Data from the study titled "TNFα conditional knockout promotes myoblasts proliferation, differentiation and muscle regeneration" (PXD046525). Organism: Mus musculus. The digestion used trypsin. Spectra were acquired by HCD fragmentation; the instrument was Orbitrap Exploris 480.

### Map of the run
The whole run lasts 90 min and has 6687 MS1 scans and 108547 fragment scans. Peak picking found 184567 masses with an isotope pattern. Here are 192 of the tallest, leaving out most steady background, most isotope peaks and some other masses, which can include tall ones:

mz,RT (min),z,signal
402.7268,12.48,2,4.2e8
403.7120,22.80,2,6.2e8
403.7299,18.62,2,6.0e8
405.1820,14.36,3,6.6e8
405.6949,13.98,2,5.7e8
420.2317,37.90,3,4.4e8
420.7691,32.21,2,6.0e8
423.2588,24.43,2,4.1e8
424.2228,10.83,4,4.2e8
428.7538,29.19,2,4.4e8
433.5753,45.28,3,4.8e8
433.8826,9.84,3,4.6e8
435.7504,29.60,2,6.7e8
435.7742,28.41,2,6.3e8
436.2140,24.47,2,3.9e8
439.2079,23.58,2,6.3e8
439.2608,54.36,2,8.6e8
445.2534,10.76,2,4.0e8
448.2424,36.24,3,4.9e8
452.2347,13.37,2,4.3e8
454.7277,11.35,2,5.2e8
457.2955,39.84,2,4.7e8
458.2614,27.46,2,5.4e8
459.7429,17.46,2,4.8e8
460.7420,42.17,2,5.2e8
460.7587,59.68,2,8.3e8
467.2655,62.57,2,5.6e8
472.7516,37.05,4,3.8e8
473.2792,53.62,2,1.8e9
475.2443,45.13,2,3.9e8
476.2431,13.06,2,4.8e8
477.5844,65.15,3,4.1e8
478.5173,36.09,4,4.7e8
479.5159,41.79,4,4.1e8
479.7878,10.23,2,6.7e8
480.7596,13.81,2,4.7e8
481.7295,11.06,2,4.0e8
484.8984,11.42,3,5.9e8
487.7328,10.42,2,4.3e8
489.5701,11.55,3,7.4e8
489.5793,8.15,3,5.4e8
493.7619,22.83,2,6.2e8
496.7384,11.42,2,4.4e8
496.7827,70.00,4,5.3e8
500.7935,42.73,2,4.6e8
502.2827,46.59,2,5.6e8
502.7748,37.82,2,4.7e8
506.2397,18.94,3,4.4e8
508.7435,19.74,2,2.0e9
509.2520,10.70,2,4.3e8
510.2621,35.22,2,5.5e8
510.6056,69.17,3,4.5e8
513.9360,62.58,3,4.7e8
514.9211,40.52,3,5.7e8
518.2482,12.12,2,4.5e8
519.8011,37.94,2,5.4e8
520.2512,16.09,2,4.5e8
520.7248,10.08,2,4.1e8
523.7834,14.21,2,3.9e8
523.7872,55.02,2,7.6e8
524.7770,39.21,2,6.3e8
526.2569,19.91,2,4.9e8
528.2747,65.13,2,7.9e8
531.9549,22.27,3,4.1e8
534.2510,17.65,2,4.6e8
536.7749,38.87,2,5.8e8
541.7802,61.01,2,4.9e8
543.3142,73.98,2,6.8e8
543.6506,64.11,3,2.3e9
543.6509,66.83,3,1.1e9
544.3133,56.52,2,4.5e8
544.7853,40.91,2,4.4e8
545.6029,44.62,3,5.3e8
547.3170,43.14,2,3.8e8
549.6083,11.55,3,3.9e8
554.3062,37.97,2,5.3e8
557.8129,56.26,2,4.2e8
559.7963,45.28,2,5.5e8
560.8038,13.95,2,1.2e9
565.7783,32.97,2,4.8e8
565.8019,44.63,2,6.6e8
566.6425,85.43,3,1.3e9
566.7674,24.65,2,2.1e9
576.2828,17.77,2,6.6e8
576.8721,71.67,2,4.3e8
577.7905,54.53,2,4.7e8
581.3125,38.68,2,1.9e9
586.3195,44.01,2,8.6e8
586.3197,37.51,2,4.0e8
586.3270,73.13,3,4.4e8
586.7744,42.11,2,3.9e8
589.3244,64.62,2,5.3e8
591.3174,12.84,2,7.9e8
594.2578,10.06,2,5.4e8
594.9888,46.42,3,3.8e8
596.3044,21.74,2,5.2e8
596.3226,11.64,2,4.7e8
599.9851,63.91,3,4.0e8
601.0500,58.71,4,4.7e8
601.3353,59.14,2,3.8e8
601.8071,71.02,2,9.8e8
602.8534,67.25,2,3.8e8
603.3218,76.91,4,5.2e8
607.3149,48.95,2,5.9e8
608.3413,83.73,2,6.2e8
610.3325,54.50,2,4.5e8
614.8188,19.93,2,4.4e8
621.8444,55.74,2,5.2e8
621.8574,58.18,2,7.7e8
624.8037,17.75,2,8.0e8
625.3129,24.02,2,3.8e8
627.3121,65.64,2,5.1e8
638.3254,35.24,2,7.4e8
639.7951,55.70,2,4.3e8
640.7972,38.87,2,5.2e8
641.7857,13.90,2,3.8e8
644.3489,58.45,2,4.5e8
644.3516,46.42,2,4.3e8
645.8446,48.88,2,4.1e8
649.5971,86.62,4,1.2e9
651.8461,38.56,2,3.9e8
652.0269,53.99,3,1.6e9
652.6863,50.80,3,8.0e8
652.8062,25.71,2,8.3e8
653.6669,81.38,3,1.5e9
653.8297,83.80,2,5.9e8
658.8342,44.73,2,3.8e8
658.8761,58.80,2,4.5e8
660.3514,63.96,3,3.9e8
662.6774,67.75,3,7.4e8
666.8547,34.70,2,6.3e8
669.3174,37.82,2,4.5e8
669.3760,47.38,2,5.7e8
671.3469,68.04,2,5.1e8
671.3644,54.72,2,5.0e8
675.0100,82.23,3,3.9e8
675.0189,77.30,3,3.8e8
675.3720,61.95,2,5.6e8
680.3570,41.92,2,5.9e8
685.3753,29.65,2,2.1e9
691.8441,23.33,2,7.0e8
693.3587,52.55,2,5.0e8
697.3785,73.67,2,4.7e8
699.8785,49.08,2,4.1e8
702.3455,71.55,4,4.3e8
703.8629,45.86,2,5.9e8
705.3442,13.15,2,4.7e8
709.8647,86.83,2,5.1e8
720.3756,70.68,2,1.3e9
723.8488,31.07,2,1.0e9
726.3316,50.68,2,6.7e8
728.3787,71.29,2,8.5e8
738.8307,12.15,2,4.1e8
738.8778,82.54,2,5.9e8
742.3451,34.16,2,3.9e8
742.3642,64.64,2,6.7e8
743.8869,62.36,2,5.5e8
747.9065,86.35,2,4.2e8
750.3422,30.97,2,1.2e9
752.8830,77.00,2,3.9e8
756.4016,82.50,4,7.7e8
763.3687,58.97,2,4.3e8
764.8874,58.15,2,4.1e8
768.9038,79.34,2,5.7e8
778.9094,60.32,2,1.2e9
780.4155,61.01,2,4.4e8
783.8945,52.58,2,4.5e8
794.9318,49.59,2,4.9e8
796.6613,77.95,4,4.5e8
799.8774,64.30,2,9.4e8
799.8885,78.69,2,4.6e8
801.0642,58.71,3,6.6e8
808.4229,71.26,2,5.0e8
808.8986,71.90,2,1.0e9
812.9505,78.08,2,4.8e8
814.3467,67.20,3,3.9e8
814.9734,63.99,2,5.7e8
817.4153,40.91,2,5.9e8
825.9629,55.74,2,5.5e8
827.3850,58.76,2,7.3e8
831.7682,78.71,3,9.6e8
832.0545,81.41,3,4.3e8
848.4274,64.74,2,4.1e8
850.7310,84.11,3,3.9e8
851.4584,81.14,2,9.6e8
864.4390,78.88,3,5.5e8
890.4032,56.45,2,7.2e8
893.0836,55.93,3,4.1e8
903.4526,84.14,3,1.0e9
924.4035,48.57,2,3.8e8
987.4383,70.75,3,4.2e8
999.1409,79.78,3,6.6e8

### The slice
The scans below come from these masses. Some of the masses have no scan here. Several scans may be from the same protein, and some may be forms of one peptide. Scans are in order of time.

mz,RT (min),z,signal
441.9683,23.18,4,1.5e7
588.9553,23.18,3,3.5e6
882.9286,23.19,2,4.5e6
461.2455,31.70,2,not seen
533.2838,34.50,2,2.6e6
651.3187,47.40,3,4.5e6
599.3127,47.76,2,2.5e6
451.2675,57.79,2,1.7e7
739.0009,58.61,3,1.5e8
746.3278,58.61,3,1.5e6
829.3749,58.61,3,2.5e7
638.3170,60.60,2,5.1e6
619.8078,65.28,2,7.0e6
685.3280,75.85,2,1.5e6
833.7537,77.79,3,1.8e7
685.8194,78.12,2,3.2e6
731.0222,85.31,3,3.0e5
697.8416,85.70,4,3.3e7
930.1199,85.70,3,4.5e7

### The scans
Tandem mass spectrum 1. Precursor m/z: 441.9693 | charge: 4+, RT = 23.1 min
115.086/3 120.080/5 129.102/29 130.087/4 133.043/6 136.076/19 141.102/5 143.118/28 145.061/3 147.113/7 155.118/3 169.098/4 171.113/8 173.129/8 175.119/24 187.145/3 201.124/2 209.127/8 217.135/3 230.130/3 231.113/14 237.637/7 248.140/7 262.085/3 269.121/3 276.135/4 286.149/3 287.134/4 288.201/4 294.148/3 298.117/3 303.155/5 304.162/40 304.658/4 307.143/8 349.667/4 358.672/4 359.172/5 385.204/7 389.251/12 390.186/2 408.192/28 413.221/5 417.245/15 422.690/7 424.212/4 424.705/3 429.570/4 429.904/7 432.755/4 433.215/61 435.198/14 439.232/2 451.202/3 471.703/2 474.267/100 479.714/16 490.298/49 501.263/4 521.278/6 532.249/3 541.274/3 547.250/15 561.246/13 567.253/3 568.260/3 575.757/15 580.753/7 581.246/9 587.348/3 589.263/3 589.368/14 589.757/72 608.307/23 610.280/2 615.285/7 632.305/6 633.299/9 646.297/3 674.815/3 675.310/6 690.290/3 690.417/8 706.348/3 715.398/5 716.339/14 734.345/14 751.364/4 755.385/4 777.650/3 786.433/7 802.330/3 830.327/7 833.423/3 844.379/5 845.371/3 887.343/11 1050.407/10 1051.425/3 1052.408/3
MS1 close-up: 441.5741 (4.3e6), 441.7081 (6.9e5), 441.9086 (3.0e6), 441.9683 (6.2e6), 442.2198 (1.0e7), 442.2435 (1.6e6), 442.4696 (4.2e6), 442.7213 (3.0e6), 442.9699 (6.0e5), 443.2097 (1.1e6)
Peptide call: KYGTC(+57.02)PHGGYGLGLER 99%
From: Asparagine--tRNA ligase, cytoplasmic (Nars1, Q8BP47)
Marked peaks: 133.043 (immonium C(cam)), 136.076 (immonium Y), 143.118 (int(GL-CO)), 171.113 (int(GL)), 175.119 (y1), 209.127 (y3²⁺), 237.637 (y4²⁺), 262.085 (int(TC(+57.02))), 286.149 (y2-H2O), 287.134 (y2-NH3), 304.162 (y2), 417.245 (y3), 422.690 (b7²⁺), 451.202 (b8²⁺), 474.267 (y4), 479.714 (b9²⁺), 561.246 (b10²⁺), 580.753 (b11-H2O²⁺), 581.246 (b11-NH3²⁺), 587.348 (y5), 589.757 (b11²⁺), 646.297 (b12²⁺), 674.815 (b13²⁺), 690.290 (b6-NH3), 844.379 (b7)

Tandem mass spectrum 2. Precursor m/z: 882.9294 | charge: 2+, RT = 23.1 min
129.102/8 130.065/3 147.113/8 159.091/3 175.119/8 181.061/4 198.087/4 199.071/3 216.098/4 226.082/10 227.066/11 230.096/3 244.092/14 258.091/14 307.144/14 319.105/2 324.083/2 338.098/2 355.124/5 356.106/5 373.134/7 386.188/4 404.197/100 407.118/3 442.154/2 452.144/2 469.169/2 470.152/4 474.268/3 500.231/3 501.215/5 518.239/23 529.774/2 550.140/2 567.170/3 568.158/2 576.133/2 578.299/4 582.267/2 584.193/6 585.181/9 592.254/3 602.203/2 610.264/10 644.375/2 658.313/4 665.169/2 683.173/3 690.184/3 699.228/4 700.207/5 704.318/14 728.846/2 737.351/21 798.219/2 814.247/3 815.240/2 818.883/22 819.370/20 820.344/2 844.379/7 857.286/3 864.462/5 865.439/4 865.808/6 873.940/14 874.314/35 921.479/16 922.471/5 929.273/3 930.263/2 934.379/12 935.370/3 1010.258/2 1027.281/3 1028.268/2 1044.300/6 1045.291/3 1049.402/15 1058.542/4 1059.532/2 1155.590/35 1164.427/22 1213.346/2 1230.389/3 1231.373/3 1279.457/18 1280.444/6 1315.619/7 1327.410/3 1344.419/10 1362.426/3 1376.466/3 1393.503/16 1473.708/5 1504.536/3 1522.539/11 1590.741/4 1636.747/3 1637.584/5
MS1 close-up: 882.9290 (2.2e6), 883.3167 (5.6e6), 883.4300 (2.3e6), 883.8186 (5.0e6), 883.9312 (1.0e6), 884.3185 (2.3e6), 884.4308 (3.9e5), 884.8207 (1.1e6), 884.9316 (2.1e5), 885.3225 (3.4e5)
Same neutral mass as scan 1, in a different charge state and at about the same time. The peaks in common include scan 1's b7, y1 and y4.
Peptide call: KYGTC(+57.02)PHGGYGLGLER 99%
From: Asparagine--tRNA ligase, cytoplasmic (Nars1, Q8BP47)
Marked peaks: 175.119 (y1), 319.105 (int(GTC(+57.02))), 474.268 (y4), 529.774 (y10²⁺), 578.299 (y11²⁺), 592.254 (b5-H2O), 610.264 (b5), 644.375 (y6), 658.313 (y12²⁺), 728.846 (y14-NH3²⁺), 737.351 (y14²⁺), 818.883 (y15²⁺), 844.379 (b7), 864.462 (y8), 921.479 (y9), 1058.542 (y10), 1155.590 (y11), 1315.619 (y12), 1473.708 (y14), 1590.741 (b15), 1636.747 (y15)
Probable co-eluting peptide: QDENDDDDDWNPC(+57.02)K/2 at m/z 883.32, with 147.113 (y1), 244.092 (b2), 307.144 (y2), 373.134 (b3), 404.197 (y3), 518.239 (y4), 602.203 (b5), 704.318 (y5), 934.379 (y7), 1049.402 (y8), 1164.427 (y9), 1279.457 (y10), 1393.503 (y11), 1522.539 (y12)

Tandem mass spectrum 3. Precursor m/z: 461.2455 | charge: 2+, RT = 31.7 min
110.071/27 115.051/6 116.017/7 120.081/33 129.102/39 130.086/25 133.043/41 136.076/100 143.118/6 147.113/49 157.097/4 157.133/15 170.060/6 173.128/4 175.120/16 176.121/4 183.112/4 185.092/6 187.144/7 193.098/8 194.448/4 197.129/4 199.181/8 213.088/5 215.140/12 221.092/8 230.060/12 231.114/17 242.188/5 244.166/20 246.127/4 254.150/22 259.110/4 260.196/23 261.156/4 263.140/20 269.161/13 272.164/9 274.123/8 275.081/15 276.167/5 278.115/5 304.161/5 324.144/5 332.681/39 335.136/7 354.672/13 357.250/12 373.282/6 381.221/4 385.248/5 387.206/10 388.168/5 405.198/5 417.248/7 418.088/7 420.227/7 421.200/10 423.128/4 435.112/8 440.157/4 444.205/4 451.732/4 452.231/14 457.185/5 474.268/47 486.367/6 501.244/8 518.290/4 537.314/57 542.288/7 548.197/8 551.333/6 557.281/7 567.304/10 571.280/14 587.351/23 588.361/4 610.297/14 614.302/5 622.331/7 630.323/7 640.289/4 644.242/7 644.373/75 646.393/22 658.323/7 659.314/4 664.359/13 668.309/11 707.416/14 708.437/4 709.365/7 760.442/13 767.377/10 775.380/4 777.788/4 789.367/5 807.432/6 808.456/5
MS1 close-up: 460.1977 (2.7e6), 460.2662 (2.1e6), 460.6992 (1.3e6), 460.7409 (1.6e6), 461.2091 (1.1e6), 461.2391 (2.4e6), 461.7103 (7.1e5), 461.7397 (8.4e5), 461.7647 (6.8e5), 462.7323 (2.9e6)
Against scan 2, the neutral mass is about 843.37 Da lighter. Recurring here: that scan's y1, y4 and y6.
Peptide call: GGYGLGLER 99%
From: Asparagine--tRNA ligase, cytoplasmic (Nars1, Q8BP47)
Marked peaks: 115.051 (b2), 136.076 (immonium Y), 175.120 (y1), 278.115 (b3), 304.161 (y2), 335.136 (b4), 417.248 (y3), 452.231 (parent-H2O²⁺), 474.268 (y4), 587.351 (y5), 644.373 (y6), 807.432 (y7)

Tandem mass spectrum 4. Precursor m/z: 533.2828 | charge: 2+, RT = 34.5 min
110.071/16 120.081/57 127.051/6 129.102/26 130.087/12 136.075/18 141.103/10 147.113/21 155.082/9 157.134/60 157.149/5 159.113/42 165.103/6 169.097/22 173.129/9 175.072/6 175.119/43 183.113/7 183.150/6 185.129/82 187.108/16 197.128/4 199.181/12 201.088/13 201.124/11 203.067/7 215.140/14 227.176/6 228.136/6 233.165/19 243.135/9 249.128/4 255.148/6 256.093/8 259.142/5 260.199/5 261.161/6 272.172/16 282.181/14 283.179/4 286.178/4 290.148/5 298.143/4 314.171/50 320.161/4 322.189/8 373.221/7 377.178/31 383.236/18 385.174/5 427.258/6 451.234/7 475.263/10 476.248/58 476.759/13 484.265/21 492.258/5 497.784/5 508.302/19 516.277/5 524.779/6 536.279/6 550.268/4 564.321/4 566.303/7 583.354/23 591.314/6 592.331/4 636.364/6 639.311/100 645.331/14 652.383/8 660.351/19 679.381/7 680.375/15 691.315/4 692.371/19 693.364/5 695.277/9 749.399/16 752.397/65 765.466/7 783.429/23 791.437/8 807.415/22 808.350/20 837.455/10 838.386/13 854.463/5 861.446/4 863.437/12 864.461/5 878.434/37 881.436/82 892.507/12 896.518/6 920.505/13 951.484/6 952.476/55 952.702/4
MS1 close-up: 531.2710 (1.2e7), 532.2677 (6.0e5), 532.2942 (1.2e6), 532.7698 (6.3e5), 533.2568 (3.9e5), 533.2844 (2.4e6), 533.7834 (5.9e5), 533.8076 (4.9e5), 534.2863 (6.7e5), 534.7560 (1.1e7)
Peptide call: LAELYVSDR 99%
From: Asparagine--tRNA ligase, cytoplasmic (Nars1, Q8BP47)
Marked peaks: 136.075 (immonium Y), 157.134 (a2), 159.113 (int(VS-CO)), 169.097 (int(VS-H2O)), 175.072 (int(SD-CO)), 175.119 (y1), 185.129 (b2), 187.108 (int(VS)), 201.088 (int(AE)), 203.067 (int(SD)), 215.140 (int(EL-CO)), 243.135 (int(EL)), 286.178 (a3), 290.148 (y2), 314.171 (b3), 320.161 (y5²⁺), 377.178 (y3), 427.258 (b4), 476.248 (y4), 639.311 (y5), 752.397 (y6), 881.436 (y7), 952.476 (y8)

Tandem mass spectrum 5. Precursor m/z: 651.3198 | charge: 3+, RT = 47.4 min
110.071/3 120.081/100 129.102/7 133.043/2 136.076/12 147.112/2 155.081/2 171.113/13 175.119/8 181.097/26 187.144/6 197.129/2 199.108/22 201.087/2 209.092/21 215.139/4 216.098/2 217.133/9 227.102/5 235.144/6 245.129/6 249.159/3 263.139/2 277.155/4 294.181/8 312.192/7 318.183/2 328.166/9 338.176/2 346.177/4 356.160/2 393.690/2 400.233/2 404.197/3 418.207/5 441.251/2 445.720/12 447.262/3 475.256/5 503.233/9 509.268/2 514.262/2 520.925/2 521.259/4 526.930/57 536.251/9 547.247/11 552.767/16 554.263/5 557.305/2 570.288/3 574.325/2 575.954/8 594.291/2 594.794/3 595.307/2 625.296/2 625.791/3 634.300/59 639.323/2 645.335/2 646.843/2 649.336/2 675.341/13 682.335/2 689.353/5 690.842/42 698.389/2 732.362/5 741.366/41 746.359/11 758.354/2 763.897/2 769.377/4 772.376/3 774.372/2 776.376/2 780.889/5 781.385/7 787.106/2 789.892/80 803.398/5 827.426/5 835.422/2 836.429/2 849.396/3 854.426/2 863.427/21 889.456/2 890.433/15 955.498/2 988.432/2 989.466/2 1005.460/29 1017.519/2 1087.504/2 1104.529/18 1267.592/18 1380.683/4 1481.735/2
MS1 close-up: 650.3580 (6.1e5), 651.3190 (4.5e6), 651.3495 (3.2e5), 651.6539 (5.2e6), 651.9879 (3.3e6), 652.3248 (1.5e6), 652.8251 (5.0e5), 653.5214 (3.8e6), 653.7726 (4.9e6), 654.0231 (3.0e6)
Peptide call: EPFPTIYVDSQKENER 99%
From: Asparagine--tRNA ligase, cytoplasmic (Nars1, Q8BP47)
Marked peaks: 120.081 (immonium F), 136.076 (immonium Y), 175.119 (y1), 187.144 (int(TI-CO)), 197.129 (int(TI-H2O)), 199.108 (a2), 209.092 (b2-H2O), 215.139 (int(TI)), 216.098 (int(SQ)), 217.133 (int(PF-CO)), 227.102 (b2), 235.144 (int(YV-CO)), 245.129 (int(PF)), 249.159 (int(IY-CO)), 263.139 (int(YV)), 277.155 (int(IY)), 294.181 (int(PTI-H2O)), 312.192 (int(PTI)), 338.176 (y5²⁺), 346.177 (a3), 356.160 (b3-H2O), 393.690 (y6-NH3²⁺), 418.207 (y3), 445.720 (y7²⁺), 475.256 (int(PTIY)), 503.233 (y8²⁺), 526.930 (y13³⁺), 547.247 (y4), 552.767 (y9²⁺), 554.263 (b5-H2O), 574.325 (int(PTIYV)), 575.954 (y14³⁺), 625.296 (y10-H2O²⁺), 625.791 (y10-NH3²⁺), 634.300 (y10²⁺), 675.341 (y5), 682.335 (y11-NH3²⁺), 689.353 (int(PTIYVD)), 690.842 (y11²⁺), 732.362 (y12-H2O²⁺), 741.366 (y12²⁺), 780.889 (y13-H2O²⁺), 781.385 (y13-NH3²⁺), 789.892 (y13²⁺), 803.398 (y6), 854.426 (y14-H2O²⁺), 863.427 (y14²⁺), 890.433 (y7), 988.432 (y8-NH3), 1005.460 (y8), 1087.504 (y9-NH3), 1104.529 (y9), 1267.592 (y10), 1380.683 (y11), 1481.735 (y12)

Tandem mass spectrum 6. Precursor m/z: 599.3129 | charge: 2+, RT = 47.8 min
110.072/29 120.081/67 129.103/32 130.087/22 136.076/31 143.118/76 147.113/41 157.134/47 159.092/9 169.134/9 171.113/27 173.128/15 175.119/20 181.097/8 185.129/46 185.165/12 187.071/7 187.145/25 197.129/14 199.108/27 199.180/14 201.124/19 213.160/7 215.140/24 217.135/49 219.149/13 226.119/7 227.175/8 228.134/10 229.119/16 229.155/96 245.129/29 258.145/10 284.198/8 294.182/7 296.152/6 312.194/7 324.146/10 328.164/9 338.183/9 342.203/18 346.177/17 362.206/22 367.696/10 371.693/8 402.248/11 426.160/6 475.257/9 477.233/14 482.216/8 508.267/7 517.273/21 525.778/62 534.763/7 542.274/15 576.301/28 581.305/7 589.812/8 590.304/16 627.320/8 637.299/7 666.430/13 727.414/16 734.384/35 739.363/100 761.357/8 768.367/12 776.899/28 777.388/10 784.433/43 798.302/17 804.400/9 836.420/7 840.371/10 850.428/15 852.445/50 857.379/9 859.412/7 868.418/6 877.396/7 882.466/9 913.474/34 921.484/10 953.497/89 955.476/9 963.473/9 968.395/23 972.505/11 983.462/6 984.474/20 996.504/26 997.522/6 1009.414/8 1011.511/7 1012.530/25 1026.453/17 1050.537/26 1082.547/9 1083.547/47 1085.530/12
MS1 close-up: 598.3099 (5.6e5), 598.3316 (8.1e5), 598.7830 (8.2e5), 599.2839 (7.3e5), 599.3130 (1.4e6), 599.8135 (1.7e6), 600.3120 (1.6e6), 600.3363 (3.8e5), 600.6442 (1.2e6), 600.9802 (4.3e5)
Peptide call: FPTIYVDSQK 99%
From: Asparagine--tRNA ligase, cytoplasmic (Nars1, Q8BP47)
Marked peaks: 120.081 (immonium F), 129.103 (y1-H2O), 130.087 (y1-NH3), 136.076 (immonium Y), 147.113 (y1), 217.135 (a2), 245.129 (b2), 258.145 (y2-NH3), 294.182 (int(PTI-H2O)), 312.194 (int(PTI)), 328.164 (b3-H2O), 346.177 (b3), 362.206 (y3), 475.257 (int(PTIY)), 477.233 (y4), 525.778 (y9²⁺), 576.301 (y5), 590.304 (parent-H2O²⁺), 739.363 (y6), 836.420 (b7), 852.445 (y7), 953.497 (y8)

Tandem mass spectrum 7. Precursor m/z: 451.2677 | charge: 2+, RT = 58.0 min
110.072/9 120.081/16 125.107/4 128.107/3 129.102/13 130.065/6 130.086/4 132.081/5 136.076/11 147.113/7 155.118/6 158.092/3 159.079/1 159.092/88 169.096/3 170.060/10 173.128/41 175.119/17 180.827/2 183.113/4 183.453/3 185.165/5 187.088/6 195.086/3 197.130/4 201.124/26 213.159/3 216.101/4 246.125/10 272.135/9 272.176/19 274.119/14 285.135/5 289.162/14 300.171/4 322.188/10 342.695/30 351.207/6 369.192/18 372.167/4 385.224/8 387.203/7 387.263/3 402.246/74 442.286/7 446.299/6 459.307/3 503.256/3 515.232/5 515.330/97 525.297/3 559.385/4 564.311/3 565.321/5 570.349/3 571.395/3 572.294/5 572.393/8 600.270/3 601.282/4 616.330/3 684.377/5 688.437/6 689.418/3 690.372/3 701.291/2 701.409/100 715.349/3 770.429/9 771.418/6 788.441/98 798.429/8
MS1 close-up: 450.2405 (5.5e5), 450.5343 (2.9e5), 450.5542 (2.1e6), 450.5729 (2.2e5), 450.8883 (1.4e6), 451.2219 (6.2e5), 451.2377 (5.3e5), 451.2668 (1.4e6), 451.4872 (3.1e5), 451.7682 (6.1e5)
Peptide call: LSWILNR 99%
From: Asparagine--tRNA ligase, cytoplasmic (Nars1, Q8BP47) (or a close relative)
Marked peaks: 158.092 (y1-NH3), 159.092 (immonium W), 173.128 (a2), 175.119 (y1), 183.113 (b2-H2O), 201.124 (b2), 246.125 (int(SW-CO)), 272.135 (y2-NH3), 272.176 (int(WI-CO)), 274.119 (int(SW)), 289.162 (y2), 300.171 (int(WI)), 342.695 (y5-NH3²⁺), 351.207 (y5²⁺), 369.192 (b3-H2O), 385.224 (y3-NH3), 387.203 (b3), 402.246 (y3), 515.330 (y4), 684.377 (y5-NH3), 701.409 (y5), 770.429 (y6-H2O), 771.418 (y6-NH3), 788.441 (y6)

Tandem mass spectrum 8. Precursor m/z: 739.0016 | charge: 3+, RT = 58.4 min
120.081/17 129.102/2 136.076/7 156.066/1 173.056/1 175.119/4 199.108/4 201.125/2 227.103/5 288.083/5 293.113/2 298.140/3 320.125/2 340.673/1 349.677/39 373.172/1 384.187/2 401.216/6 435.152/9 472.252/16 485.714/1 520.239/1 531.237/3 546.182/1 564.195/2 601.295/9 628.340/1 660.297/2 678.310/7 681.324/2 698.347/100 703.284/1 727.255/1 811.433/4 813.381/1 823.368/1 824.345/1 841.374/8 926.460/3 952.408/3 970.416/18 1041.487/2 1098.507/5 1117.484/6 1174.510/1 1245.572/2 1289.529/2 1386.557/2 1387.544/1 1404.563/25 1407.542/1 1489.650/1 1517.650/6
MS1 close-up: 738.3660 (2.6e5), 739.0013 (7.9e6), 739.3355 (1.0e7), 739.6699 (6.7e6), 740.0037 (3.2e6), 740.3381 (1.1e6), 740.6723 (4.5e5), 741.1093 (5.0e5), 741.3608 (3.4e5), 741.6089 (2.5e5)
Peptide call: KEDGTFYEFGDDIPEAPER 99%
From: Asparagine--tRNA ligase, cytoplasmic (Nars1, Q8BP47)
Marked peaks: 120.081 (immonium F), 136.076 (immonium Y), 173.056 (int(DG)), 175.119 (y1), 199.108 (int(PE-CO)), 227.103 (int(PE)), 288.083 (int(GDD)), 293.113 (int(YE)), 298.140 (int(PEA)), 320.125 (int(FGD)), 340.673 (y6-H2O²⁺), 349.677 (y6²⁺), 373.172 (b3), 384.187 (y3-NH3), 401.216 (y3), 435.152 (int(FGDD)), 472.252 (y4), 485.714 (b8²⁺), 531.237 (b5), 601.295 (y5), 660.297 (b6-H2O), 678.310 (b6), 681.324 (y6-NH3), 698.347 (y6), 811.433 (y7), 813.381 (a7), 823.368 (b7-H2O), 824.345 (b7-NH3), 841.374 (b7), 926.460 (y8), 952.408 (b8-H2O), 970.416 (b8), 1041.487 (y9), 1098.507 (y10), 1117.484 (b9), 1174.510 (b10), 1245.572 (y11), 1289.529 (b11), 1386.557 (b12-H2O), 1387.544 (b12-NH3), 1404.563 (b12), 1489.650 (a13), 1517.650 (b13)

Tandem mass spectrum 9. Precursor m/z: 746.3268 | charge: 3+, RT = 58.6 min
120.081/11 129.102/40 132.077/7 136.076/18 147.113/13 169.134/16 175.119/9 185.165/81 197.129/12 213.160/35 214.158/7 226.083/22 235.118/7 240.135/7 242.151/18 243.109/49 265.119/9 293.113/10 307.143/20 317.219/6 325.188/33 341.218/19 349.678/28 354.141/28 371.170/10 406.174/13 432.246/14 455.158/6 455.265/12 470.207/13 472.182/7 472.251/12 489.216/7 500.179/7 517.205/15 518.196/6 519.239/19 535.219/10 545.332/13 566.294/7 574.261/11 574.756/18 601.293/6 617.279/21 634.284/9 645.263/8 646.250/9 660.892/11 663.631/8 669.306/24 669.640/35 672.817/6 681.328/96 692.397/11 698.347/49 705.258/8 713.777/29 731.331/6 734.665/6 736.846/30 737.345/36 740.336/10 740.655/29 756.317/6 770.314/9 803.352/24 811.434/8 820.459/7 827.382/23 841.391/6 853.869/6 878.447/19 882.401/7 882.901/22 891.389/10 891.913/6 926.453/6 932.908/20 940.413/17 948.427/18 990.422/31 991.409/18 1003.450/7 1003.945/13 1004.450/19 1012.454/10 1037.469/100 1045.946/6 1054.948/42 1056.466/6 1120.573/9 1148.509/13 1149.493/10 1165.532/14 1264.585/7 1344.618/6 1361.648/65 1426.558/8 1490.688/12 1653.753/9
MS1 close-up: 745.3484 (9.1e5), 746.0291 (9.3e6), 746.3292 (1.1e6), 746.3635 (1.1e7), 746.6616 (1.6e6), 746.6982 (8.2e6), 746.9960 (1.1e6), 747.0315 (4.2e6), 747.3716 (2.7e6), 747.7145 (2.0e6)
Relative to scan 8, the neutral mass is about 21.98 Da heavier. The peaks in common include scan 8's y1, y4, y5, y6, y6²⁺ and y7. Moved by the same mass: that scan's b12 to 1426.558, y8 to 948.427.
Peptide call: KEDGTFYEFGDDIPEAPER and a sodium ion in place of a proton (+21.982 Da), position not fixed by the fragments 90%
From: Asparagine--tRNA ligase, cytoplasmic (Nars1, Q8BP47)
Marked peaks: 120.081 (immonium F), 136.076 (immonium Y), 175.119 (y1), 240.135 (b2-H2O), 349.678 (y6²⁺), 472.251 (y4), 601.293 (y5), 634.284 (y11²⁺), 645.263 (b11²⁺), 681.328 (y6-NH3), 698.347 (y6), 705.258 (b12-NH3²⁺), 713.777 (b12²⁺), 740.336 (parent-H2O³⁺), 740.655 (parent-NH3³⁺), 770.314 (b13²⁺), 811.434 (y7), 853.869 (y14²⁺), 932.908 (y16²⁺), 948.427 (y8), 990.422 (y17²⁺), 1045.946 (y18-H2O²⁺), 1054.948 (y18²⁺), 1426.558 (b12)

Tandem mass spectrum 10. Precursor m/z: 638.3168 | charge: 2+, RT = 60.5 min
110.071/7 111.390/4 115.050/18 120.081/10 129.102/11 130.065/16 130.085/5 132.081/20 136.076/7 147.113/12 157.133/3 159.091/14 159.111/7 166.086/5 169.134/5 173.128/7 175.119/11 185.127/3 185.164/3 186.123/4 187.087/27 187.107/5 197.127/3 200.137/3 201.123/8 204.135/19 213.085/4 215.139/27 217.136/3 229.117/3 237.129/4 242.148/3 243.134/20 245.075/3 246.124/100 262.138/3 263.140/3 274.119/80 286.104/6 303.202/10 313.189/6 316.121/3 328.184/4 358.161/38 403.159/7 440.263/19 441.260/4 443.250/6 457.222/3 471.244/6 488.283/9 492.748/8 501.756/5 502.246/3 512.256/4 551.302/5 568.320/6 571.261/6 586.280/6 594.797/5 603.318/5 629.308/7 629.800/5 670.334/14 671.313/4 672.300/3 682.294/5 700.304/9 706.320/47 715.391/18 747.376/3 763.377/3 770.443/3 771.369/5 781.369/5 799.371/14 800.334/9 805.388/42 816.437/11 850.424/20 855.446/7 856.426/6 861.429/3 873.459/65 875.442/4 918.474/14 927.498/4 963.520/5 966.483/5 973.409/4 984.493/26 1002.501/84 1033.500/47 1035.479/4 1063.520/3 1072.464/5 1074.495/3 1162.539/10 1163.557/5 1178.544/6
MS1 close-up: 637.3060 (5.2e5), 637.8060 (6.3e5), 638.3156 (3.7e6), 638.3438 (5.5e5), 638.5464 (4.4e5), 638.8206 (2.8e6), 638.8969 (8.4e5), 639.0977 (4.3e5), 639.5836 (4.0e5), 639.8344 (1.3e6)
Peptide call: LEDLVCDVVDR 99%
From: Asparagine--tRNA ligase, cytoplasmic (Nars1, Q8BP47)
Marked peaks: 175.119 (y1), 215.139 (a2), 243.134 (b2), 358.161 (b3), 443.250 (a4), 471.244 (b4), 488.283 (y4), 586.280 (y5-NH3), 629.308 (parent-H2O²⁺), 629.800 (parent-NH3²⁺), 706.320 (y6), 805.388 (y7), 918.474 (y8), 1033.500 (y9), 1162.539 (y10)

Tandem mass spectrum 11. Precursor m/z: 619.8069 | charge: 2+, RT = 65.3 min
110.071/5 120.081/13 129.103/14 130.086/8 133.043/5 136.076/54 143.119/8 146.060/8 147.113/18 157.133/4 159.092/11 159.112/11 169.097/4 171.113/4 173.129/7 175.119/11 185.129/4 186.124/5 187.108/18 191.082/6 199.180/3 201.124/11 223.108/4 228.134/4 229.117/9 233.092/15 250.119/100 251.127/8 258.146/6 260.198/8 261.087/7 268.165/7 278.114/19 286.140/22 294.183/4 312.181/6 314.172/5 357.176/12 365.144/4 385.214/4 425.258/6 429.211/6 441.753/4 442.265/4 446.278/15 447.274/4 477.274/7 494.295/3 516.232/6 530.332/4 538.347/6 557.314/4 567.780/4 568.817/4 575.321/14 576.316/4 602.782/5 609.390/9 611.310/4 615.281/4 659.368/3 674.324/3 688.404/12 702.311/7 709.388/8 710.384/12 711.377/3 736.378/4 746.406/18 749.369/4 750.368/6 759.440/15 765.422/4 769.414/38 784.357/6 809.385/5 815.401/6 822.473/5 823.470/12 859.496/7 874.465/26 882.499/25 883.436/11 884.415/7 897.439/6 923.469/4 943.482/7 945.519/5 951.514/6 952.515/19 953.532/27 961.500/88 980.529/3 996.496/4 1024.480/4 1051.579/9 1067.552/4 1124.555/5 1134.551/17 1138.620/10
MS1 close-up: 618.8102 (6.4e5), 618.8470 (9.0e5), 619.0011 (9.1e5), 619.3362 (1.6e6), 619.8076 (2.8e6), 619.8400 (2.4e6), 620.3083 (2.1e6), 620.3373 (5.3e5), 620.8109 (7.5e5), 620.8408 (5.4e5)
Peptide call: NYSDAIEWLK 99%
From: Asparagine--tRNA ligase, cytoplasmic (Nars1, Q8BP47)
Marked peaks: 129.103 (y1-H2O), 130.086 (y1-NH3), 136.076 (immonium Y), 147.113 (y1), 159.092 (immonium W), 250.119 (a2), 260.198 (y2), 261.087 (b2-NH3), 278.114 (b2), 314.172 (int(AIE)), 365.144 (b3), 429.211 (int(IEW)), 446.278 (y3), 557.314 (y4-H2O), 575.321 (y4), 688.404 (y5), 759.440 (y6), 874.465 (y7), 943.482 (y8-H2O), 961.500 (y8), 1124.555 (y9)

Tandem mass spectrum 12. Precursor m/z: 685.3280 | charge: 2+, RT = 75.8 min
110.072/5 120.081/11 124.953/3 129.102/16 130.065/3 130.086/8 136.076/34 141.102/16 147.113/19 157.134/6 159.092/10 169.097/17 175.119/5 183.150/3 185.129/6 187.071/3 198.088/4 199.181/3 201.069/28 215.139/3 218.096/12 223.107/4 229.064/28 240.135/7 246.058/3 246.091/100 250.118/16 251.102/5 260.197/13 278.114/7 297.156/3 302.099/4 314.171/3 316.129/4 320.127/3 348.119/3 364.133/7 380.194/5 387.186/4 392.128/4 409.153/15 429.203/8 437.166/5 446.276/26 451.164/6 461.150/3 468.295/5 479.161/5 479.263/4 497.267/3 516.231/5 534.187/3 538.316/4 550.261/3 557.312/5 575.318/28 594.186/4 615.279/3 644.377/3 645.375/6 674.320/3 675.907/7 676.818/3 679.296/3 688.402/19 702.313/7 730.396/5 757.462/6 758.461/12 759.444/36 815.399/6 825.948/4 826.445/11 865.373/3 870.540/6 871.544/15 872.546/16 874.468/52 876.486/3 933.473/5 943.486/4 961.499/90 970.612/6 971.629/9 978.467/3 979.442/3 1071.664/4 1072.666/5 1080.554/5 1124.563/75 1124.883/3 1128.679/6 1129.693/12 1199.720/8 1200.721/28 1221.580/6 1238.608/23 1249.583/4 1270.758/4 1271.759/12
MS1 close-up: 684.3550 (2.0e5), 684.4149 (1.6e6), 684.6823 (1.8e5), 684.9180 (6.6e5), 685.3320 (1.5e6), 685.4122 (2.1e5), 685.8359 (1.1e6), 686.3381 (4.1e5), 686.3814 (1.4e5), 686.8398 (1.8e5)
Relative to scan 11, this peptide measures about 131.04 Da heavier. Recurring here: that scan's y2, y3, y4, y5, y6, y7, y8 and y9. Shifted by that mass: that scan's b2 to 409.153 (b3 here).
Peptide call: MNYSDAIEWLK 99%
From: Asparagine--tRNA ligase, cytoplasmic (Nars1, Q8BP47)
Marked peaks: 129.102 (y1-H2O), 130.086 (y1-NH3), 136.076 (immonium Y), 147.113 (y1), 157.134 (int(AI-CO)), 159.092 (immonium W), 185.129 (int(AI)), 187.071 (int(DA)), 218.096 (a2), 223.107 (int(YS-CO)), 229.064 (b2-NH3), 246.091 (b2), 250.118 (int(NY-CO)), 251.102 (int(YS)), 260.197 (y2), 278.114 (int(NY)), 314.171 (int(AIE)), 316.129 (int(EW)), 387.186 (int(SDAI)), 392.128 (b3-NH3), 409.153 (b3), 437.166 (int(YSDA)), 446.276 (y3), 479.161 (b4-NH3), 557.312 (y4-H2O), 575.318 (y4), 594.186 (b5-NH3), 676.818 (parent-NH3²⁺), 688.402 (y5), 759.444 (y6), 874.468 (y7), 943.486 (y8-H2O), 961.499 (y8), 1124.563 (y9), 1221.580 (y10-NH3), 1238.608 (y10)

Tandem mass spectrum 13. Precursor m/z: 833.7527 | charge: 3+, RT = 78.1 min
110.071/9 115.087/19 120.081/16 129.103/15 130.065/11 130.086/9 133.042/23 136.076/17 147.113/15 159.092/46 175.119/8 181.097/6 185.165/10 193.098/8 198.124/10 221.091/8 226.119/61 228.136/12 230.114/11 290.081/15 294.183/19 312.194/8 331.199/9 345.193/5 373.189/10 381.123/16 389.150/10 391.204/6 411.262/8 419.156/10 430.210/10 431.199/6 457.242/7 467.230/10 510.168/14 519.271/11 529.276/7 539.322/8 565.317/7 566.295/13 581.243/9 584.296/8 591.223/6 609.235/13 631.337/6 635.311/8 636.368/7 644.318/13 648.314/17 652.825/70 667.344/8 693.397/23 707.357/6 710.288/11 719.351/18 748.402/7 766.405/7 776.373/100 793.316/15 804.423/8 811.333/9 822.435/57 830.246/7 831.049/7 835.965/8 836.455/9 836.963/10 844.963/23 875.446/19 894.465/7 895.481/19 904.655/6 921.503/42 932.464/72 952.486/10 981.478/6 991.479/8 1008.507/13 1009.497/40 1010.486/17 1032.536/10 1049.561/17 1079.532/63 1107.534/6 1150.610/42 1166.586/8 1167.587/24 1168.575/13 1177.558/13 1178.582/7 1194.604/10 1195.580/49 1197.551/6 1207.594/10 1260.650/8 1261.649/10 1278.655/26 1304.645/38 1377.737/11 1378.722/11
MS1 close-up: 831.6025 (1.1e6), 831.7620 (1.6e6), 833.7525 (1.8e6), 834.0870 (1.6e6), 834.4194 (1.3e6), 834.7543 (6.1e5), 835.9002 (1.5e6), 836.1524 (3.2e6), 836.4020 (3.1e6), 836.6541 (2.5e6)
Peptide call: GYC(+57.02)EVTTPTLVQTQVEGGATLFK 99%
From: Asparagine--tRNA ligase, cytoplasmic (Nars1, Q8BP47)
Marked peaks: 120.081 (immonium F), 129.103 (y1-H2O), 130.086 (y1-NH3), 133.042 (immonium C(cam)), 136.076 (immonium Y), 147.113 (y1), 193.098 (a2), 221.091 (b2), 230.114 (int(GAT)), 294.183 (y2), 312.194 (int(PTL)), 381.123 (b3), 389.150 (int(C(+57.02)EV)), 411.262 (int(PTLV)), 457.242 (int(VQTQ)), 510.168 (b4), 539.322 (int(PTLVQ)), 581.243 (a5), 591.223 (b5-H2O), 609.235 (b5), 636.368 (y6), 693.397 (y7), 710.288 (b6), 793.316 (b7-H2O), 804.423 (y8-H2O), 811.333 (b7), 822.435 (y8), 835.965 (y16-H2O²⁺), 836.455 (y16-NH3²⁺), 836.963 (y16-NH3²⁺ iso1), 844.963 (y16²⁺), 895.481 (y17²⁺), 921.503 (y9), 1032.536 (y10-NH3), 1049.561 (y10), 1150.610 (y11), 1260.650 (y12-H2O), 1261.649 (y12-NH3), 1278.655 (y12), 1377.737 (y13)

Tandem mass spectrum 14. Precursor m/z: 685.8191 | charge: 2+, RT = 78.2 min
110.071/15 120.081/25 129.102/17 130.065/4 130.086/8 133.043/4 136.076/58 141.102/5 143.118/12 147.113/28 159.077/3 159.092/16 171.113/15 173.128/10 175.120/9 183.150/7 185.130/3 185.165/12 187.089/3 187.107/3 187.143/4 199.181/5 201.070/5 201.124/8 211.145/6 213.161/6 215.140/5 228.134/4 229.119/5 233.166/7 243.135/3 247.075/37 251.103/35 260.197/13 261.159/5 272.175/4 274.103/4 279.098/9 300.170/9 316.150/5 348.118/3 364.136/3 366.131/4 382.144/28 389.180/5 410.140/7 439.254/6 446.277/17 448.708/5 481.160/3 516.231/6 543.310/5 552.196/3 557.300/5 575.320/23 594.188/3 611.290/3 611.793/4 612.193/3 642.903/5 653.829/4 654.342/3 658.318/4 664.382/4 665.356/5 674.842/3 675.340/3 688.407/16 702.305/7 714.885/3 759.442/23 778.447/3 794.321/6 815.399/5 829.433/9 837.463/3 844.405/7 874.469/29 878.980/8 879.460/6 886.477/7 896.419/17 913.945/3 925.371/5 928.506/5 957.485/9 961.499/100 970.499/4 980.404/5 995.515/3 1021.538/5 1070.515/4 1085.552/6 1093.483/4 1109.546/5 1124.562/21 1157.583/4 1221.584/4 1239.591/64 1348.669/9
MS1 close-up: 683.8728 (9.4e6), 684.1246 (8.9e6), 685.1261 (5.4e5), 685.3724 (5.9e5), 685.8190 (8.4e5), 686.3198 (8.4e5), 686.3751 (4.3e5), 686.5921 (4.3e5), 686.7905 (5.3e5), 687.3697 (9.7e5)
Against scan 12, the neutral mass is about 0.98 Da heavier. Shared peaks include that scan's y2, y3, y4, y5, y6, y7, y8 and y9. Moved by the same mass: that scan's b2 to 247.075, b3 to 410.140, y10 to 1239.591.
Peptide call: MN(+0.98)YSDAIEWLK 99%
From: Asparagine--tRNA ligase, cytoplasmic (Nars1, Q8BP47)
Marked peaks: 129.102 (y1-H2O), 130.086 (y1-NH3), 136.076 (immonium Y), 147.113 (y1), 159.092 (immonium W), 185.130 (int(AI)), 215.140 (int(IE-CO)), 243.135 (int(IE)), 247.075 (b2), 251.103 (int(YS)), 260.197 (y2), 272.175 (int(WL-CO)), 274.103 (int(SDA)), 279.098 (int(N(+0.98)Y)), 300.170 (int(WL)), 348.118 (int(N(+0.98)YS-H2O)), 366.131 (int(N(+0.98)YS)), 382.144 (a3), 410.140 (b3), 446.277 (y3), 481.160 (int(N(+0.98)YSD)), 575.320 (y4), 594.188 (b5-H2O), 611.290 (y10-H2O²⁺), 611.793 (y10-H2O²⁺ iso1), 612.193 (b5), 688.407 (y5), 759.442 (y6), 874.469 (y7), 925.371 (b8), 961.499 (y8), 1124.562 (y9), 1221.584 (y10-H2O), 1239.591 (y10)

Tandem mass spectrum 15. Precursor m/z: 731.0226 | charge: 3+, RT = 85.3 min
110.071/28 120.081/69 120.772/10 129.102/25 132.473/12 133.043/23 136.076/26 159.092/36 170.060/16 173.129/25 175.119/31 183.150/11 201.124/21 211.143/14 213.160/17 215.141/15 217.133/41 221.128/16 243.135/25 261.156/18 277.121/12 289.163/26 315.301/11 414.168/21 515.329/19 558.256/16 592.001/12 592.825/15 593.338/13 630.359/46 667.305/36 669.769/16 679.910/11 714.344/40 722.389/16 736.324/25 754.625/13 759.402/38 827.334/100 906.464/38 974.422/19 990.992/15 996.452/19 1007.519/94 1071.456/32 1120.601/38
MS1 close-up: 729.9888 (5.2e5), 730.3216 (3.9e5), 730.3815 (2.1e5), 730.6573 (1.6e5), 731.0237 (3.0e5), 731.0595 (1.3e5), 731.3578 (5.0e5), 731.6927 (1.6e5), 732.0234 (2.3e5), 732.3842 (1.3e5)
Peptide call: THVEAEC(+57.02)PFLTFEDLLNR 99%
From: Asparagine--tRNA ligase, cytoplasmic (Nars1, Q8BP47)
Marked peaks: 110.071 (immonium H), 120.081 (immonium F), 133.043 (immonium C(cam)), 175.119 (y1), 215.141 (int(LT)), 277.121 (int(FE)), 289.163 (y2), 414.168 (b7²⁺), 515.329 (y4), 630.359 (y5), 667.305 (b6), 759.402 (y6), 827.334 (b7), 906.464 (y7), 1007.519 (y8), 1071.456 (b9), 1120.601 (y9)

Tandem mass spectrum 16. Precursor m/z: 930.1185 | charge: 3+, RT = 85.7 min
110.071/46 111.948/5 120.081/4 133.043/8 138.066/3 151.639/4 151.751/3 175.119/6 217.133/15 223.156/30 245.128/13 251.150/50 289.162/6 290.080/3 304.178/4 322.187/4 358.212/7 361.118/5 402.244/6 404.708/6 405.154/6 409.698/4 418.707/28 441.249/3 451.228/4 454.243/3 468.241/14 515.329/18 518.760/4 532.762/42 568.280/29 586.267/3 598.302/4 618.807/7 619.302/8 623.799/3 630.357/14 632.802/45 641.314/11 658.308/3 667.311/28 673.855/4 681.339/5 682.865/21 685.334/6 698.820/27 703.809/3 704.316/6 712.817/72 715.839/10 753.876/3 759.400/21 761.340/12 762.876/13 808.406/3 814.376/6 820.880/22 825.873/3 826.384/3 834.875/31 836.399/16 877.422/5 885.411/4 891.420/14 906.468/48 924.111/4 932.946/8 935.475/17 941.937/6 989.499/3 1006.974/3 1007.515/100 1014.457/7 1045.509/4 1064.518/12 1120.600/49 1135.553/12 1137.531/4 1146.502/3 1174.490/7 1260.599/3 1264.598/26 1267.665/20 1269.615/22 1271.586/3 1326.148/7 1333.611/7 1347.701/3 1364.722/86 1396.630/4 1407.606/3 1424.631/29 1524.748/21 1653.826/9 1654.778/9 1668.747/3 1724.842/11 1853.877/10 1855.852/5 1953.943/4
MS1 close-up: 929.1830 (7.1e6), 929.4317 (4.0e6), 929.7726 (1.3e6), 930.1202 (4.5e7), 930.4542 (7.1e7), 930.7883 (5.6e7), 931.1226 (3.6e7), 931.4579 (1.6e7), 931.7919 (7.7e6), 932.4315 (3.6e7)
Compared with scan 15, the neutral mass is about 597.29 Da heavier. Shared peaks include scan 15's y1, y2, y4, y5, y6, y7, y8 and y9. Shifted by that mass, divided by the ion's charge: scan 15's b6 to 1264.598 (b11 here), b7 to 1424.631 (b12 here), b7²⁺ to 712.817 (b12²⁺ here), b9 to 1668.747 (b14 here).
Peptide call: HLAEFTHVEAEC(+57.02)PFLTFEDLLNR 99%
From: Asparagine--tRNA ligase, cytoplasmic (Nars1, Q8BP47)
Marked peaks: 110.071 (immonium H), 120.081 (immonium F), 133.043 (immonium C(cam)), 175.119 (y1), 217.133 (int(PF-CO)), 223.156 (a2), 245.128 (int(PF)), 251.150 (b2), 289.162 (y2), 290.080 (int(EC(+57.02))), 304.178 (b3-H2O), 322.187 (b3), 358.212 (int(PFL)), 361.118 (int(AEC(+57.02))), 402.244 (y3), 409.698 (b7-H2O²⁺), 418.707 (b7²⁺), 451.228 (b4), 468.241 (b8²⁺), 515.329 (y4), 532.762 (b9²⁺), 568.280 (b10²⁺), 598.302 (b5), 623.799 (b11-H2O²⁺), 630.357 (y5), 632.802 (b11²⁺), 673.855 (y11-H2O²⁺), 681.339 (b6-H2O), 682.865 (y11²⁺), 703.809 (b12-H2O²⁺), 712.817 (b12²⁺), 753.876 (y12-H2O²⁺), 759.400 (y6), 761.340 (b13²⁺), 762.876 (y12²⁺), 808.406 (a7), 825.873 (b14-H2O²⁺), 834.875 (b14²⁺), 836.399 (b7), 891.420 (b15²⁺), 906.468 (y7), 924.111 (parent-H2O³⁺), 932.946 (b16-H2O²⁺), 935.475 (b8), 941.937 (b16²⁺), 989.499 (y8-H2O), 1007.515 (y8), 1045.509 (y17²⁺), 1064.518 (b9), 1120.600 (y9), 1135.553 (b10), 1260.599 (y21-H2O²⁺), 1264.598 (b11), 1267.665 (y10), 1326.148 (y22²⁺), 1347.701 (y11-NH3), 1364.722 (y11), 1396.630 (a12), 1424.631 (b12), 1524.748 (y12), 1668.747 (b14), 1724.842 (y14), 1853.877 (y15)

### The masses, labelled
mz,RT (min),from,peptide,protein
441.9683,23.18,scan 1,KYGTC(+57.02)PHGGYGLGLER,Nars1
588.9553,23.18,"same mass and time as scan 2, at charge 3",KYGTC(+57.02)PHGGYGLGLER,Nars1
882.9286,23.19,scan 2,KYGTC(+57.02)PHGGYGLGLER,Nars1
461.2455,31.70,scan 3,GGYGLGLER,Nars1
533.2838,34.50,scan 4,LAELYVSDR,Nars1
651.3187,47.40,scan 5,EPFPTIYVDSQKENER,Nars1
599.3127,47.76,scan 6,FPTIYVDSQK,Nars1
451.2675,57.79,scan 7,LSWILNR,Nars1 (or a close relative)
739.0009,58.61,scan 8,KEDGTFYEFGDDIPEAPER,Nars1
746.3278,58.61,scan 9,KEDGTFYEFGDDIPEAPER with a sodium ion in place of a proton (+21.982 Da) (unlocalised),Nars1
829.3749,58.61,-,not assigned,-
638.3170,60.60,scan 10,LEDLVCDVVDR,Nars1
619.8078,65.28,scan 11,NYSDAIEWLK,Nars1
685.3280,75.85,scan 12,MNYSDAIEWLK,Nars1
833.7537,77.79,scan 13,GYC(+57.02)EVTTPTLVQTQVEGGATLFK,Nars1
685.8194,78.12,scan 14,MN(+0.98)YSDAIEWLK,Nars1
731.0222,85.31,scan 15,THVEAEC(+57.02)PFLTFEDLLNR,Nars1
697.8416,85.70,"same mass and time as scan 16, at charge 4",HLAEFTHVEAEC(+57.02)PFLTFEDLLNR,Nars1
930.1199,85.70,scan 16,HLAEFTHVEAEC(+57.02)PFLTFEDLLNR,Nars1

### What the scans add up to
- Scans 1, 2, 3, 4, 5, 6, 7, 8, 9, 10, 11, 12, 13, 14, 15 and 16: 13 peptides of Asparagine--tRNA ligase, cytoplasmic (Nars1, Q8BP47). These scans cover residues 14-22, 50-65, 275-297, 342-375, 402-412, 418-436, 518-533 and 535-541 of its 559 residues. 1 of the peptides could also come from a close relative.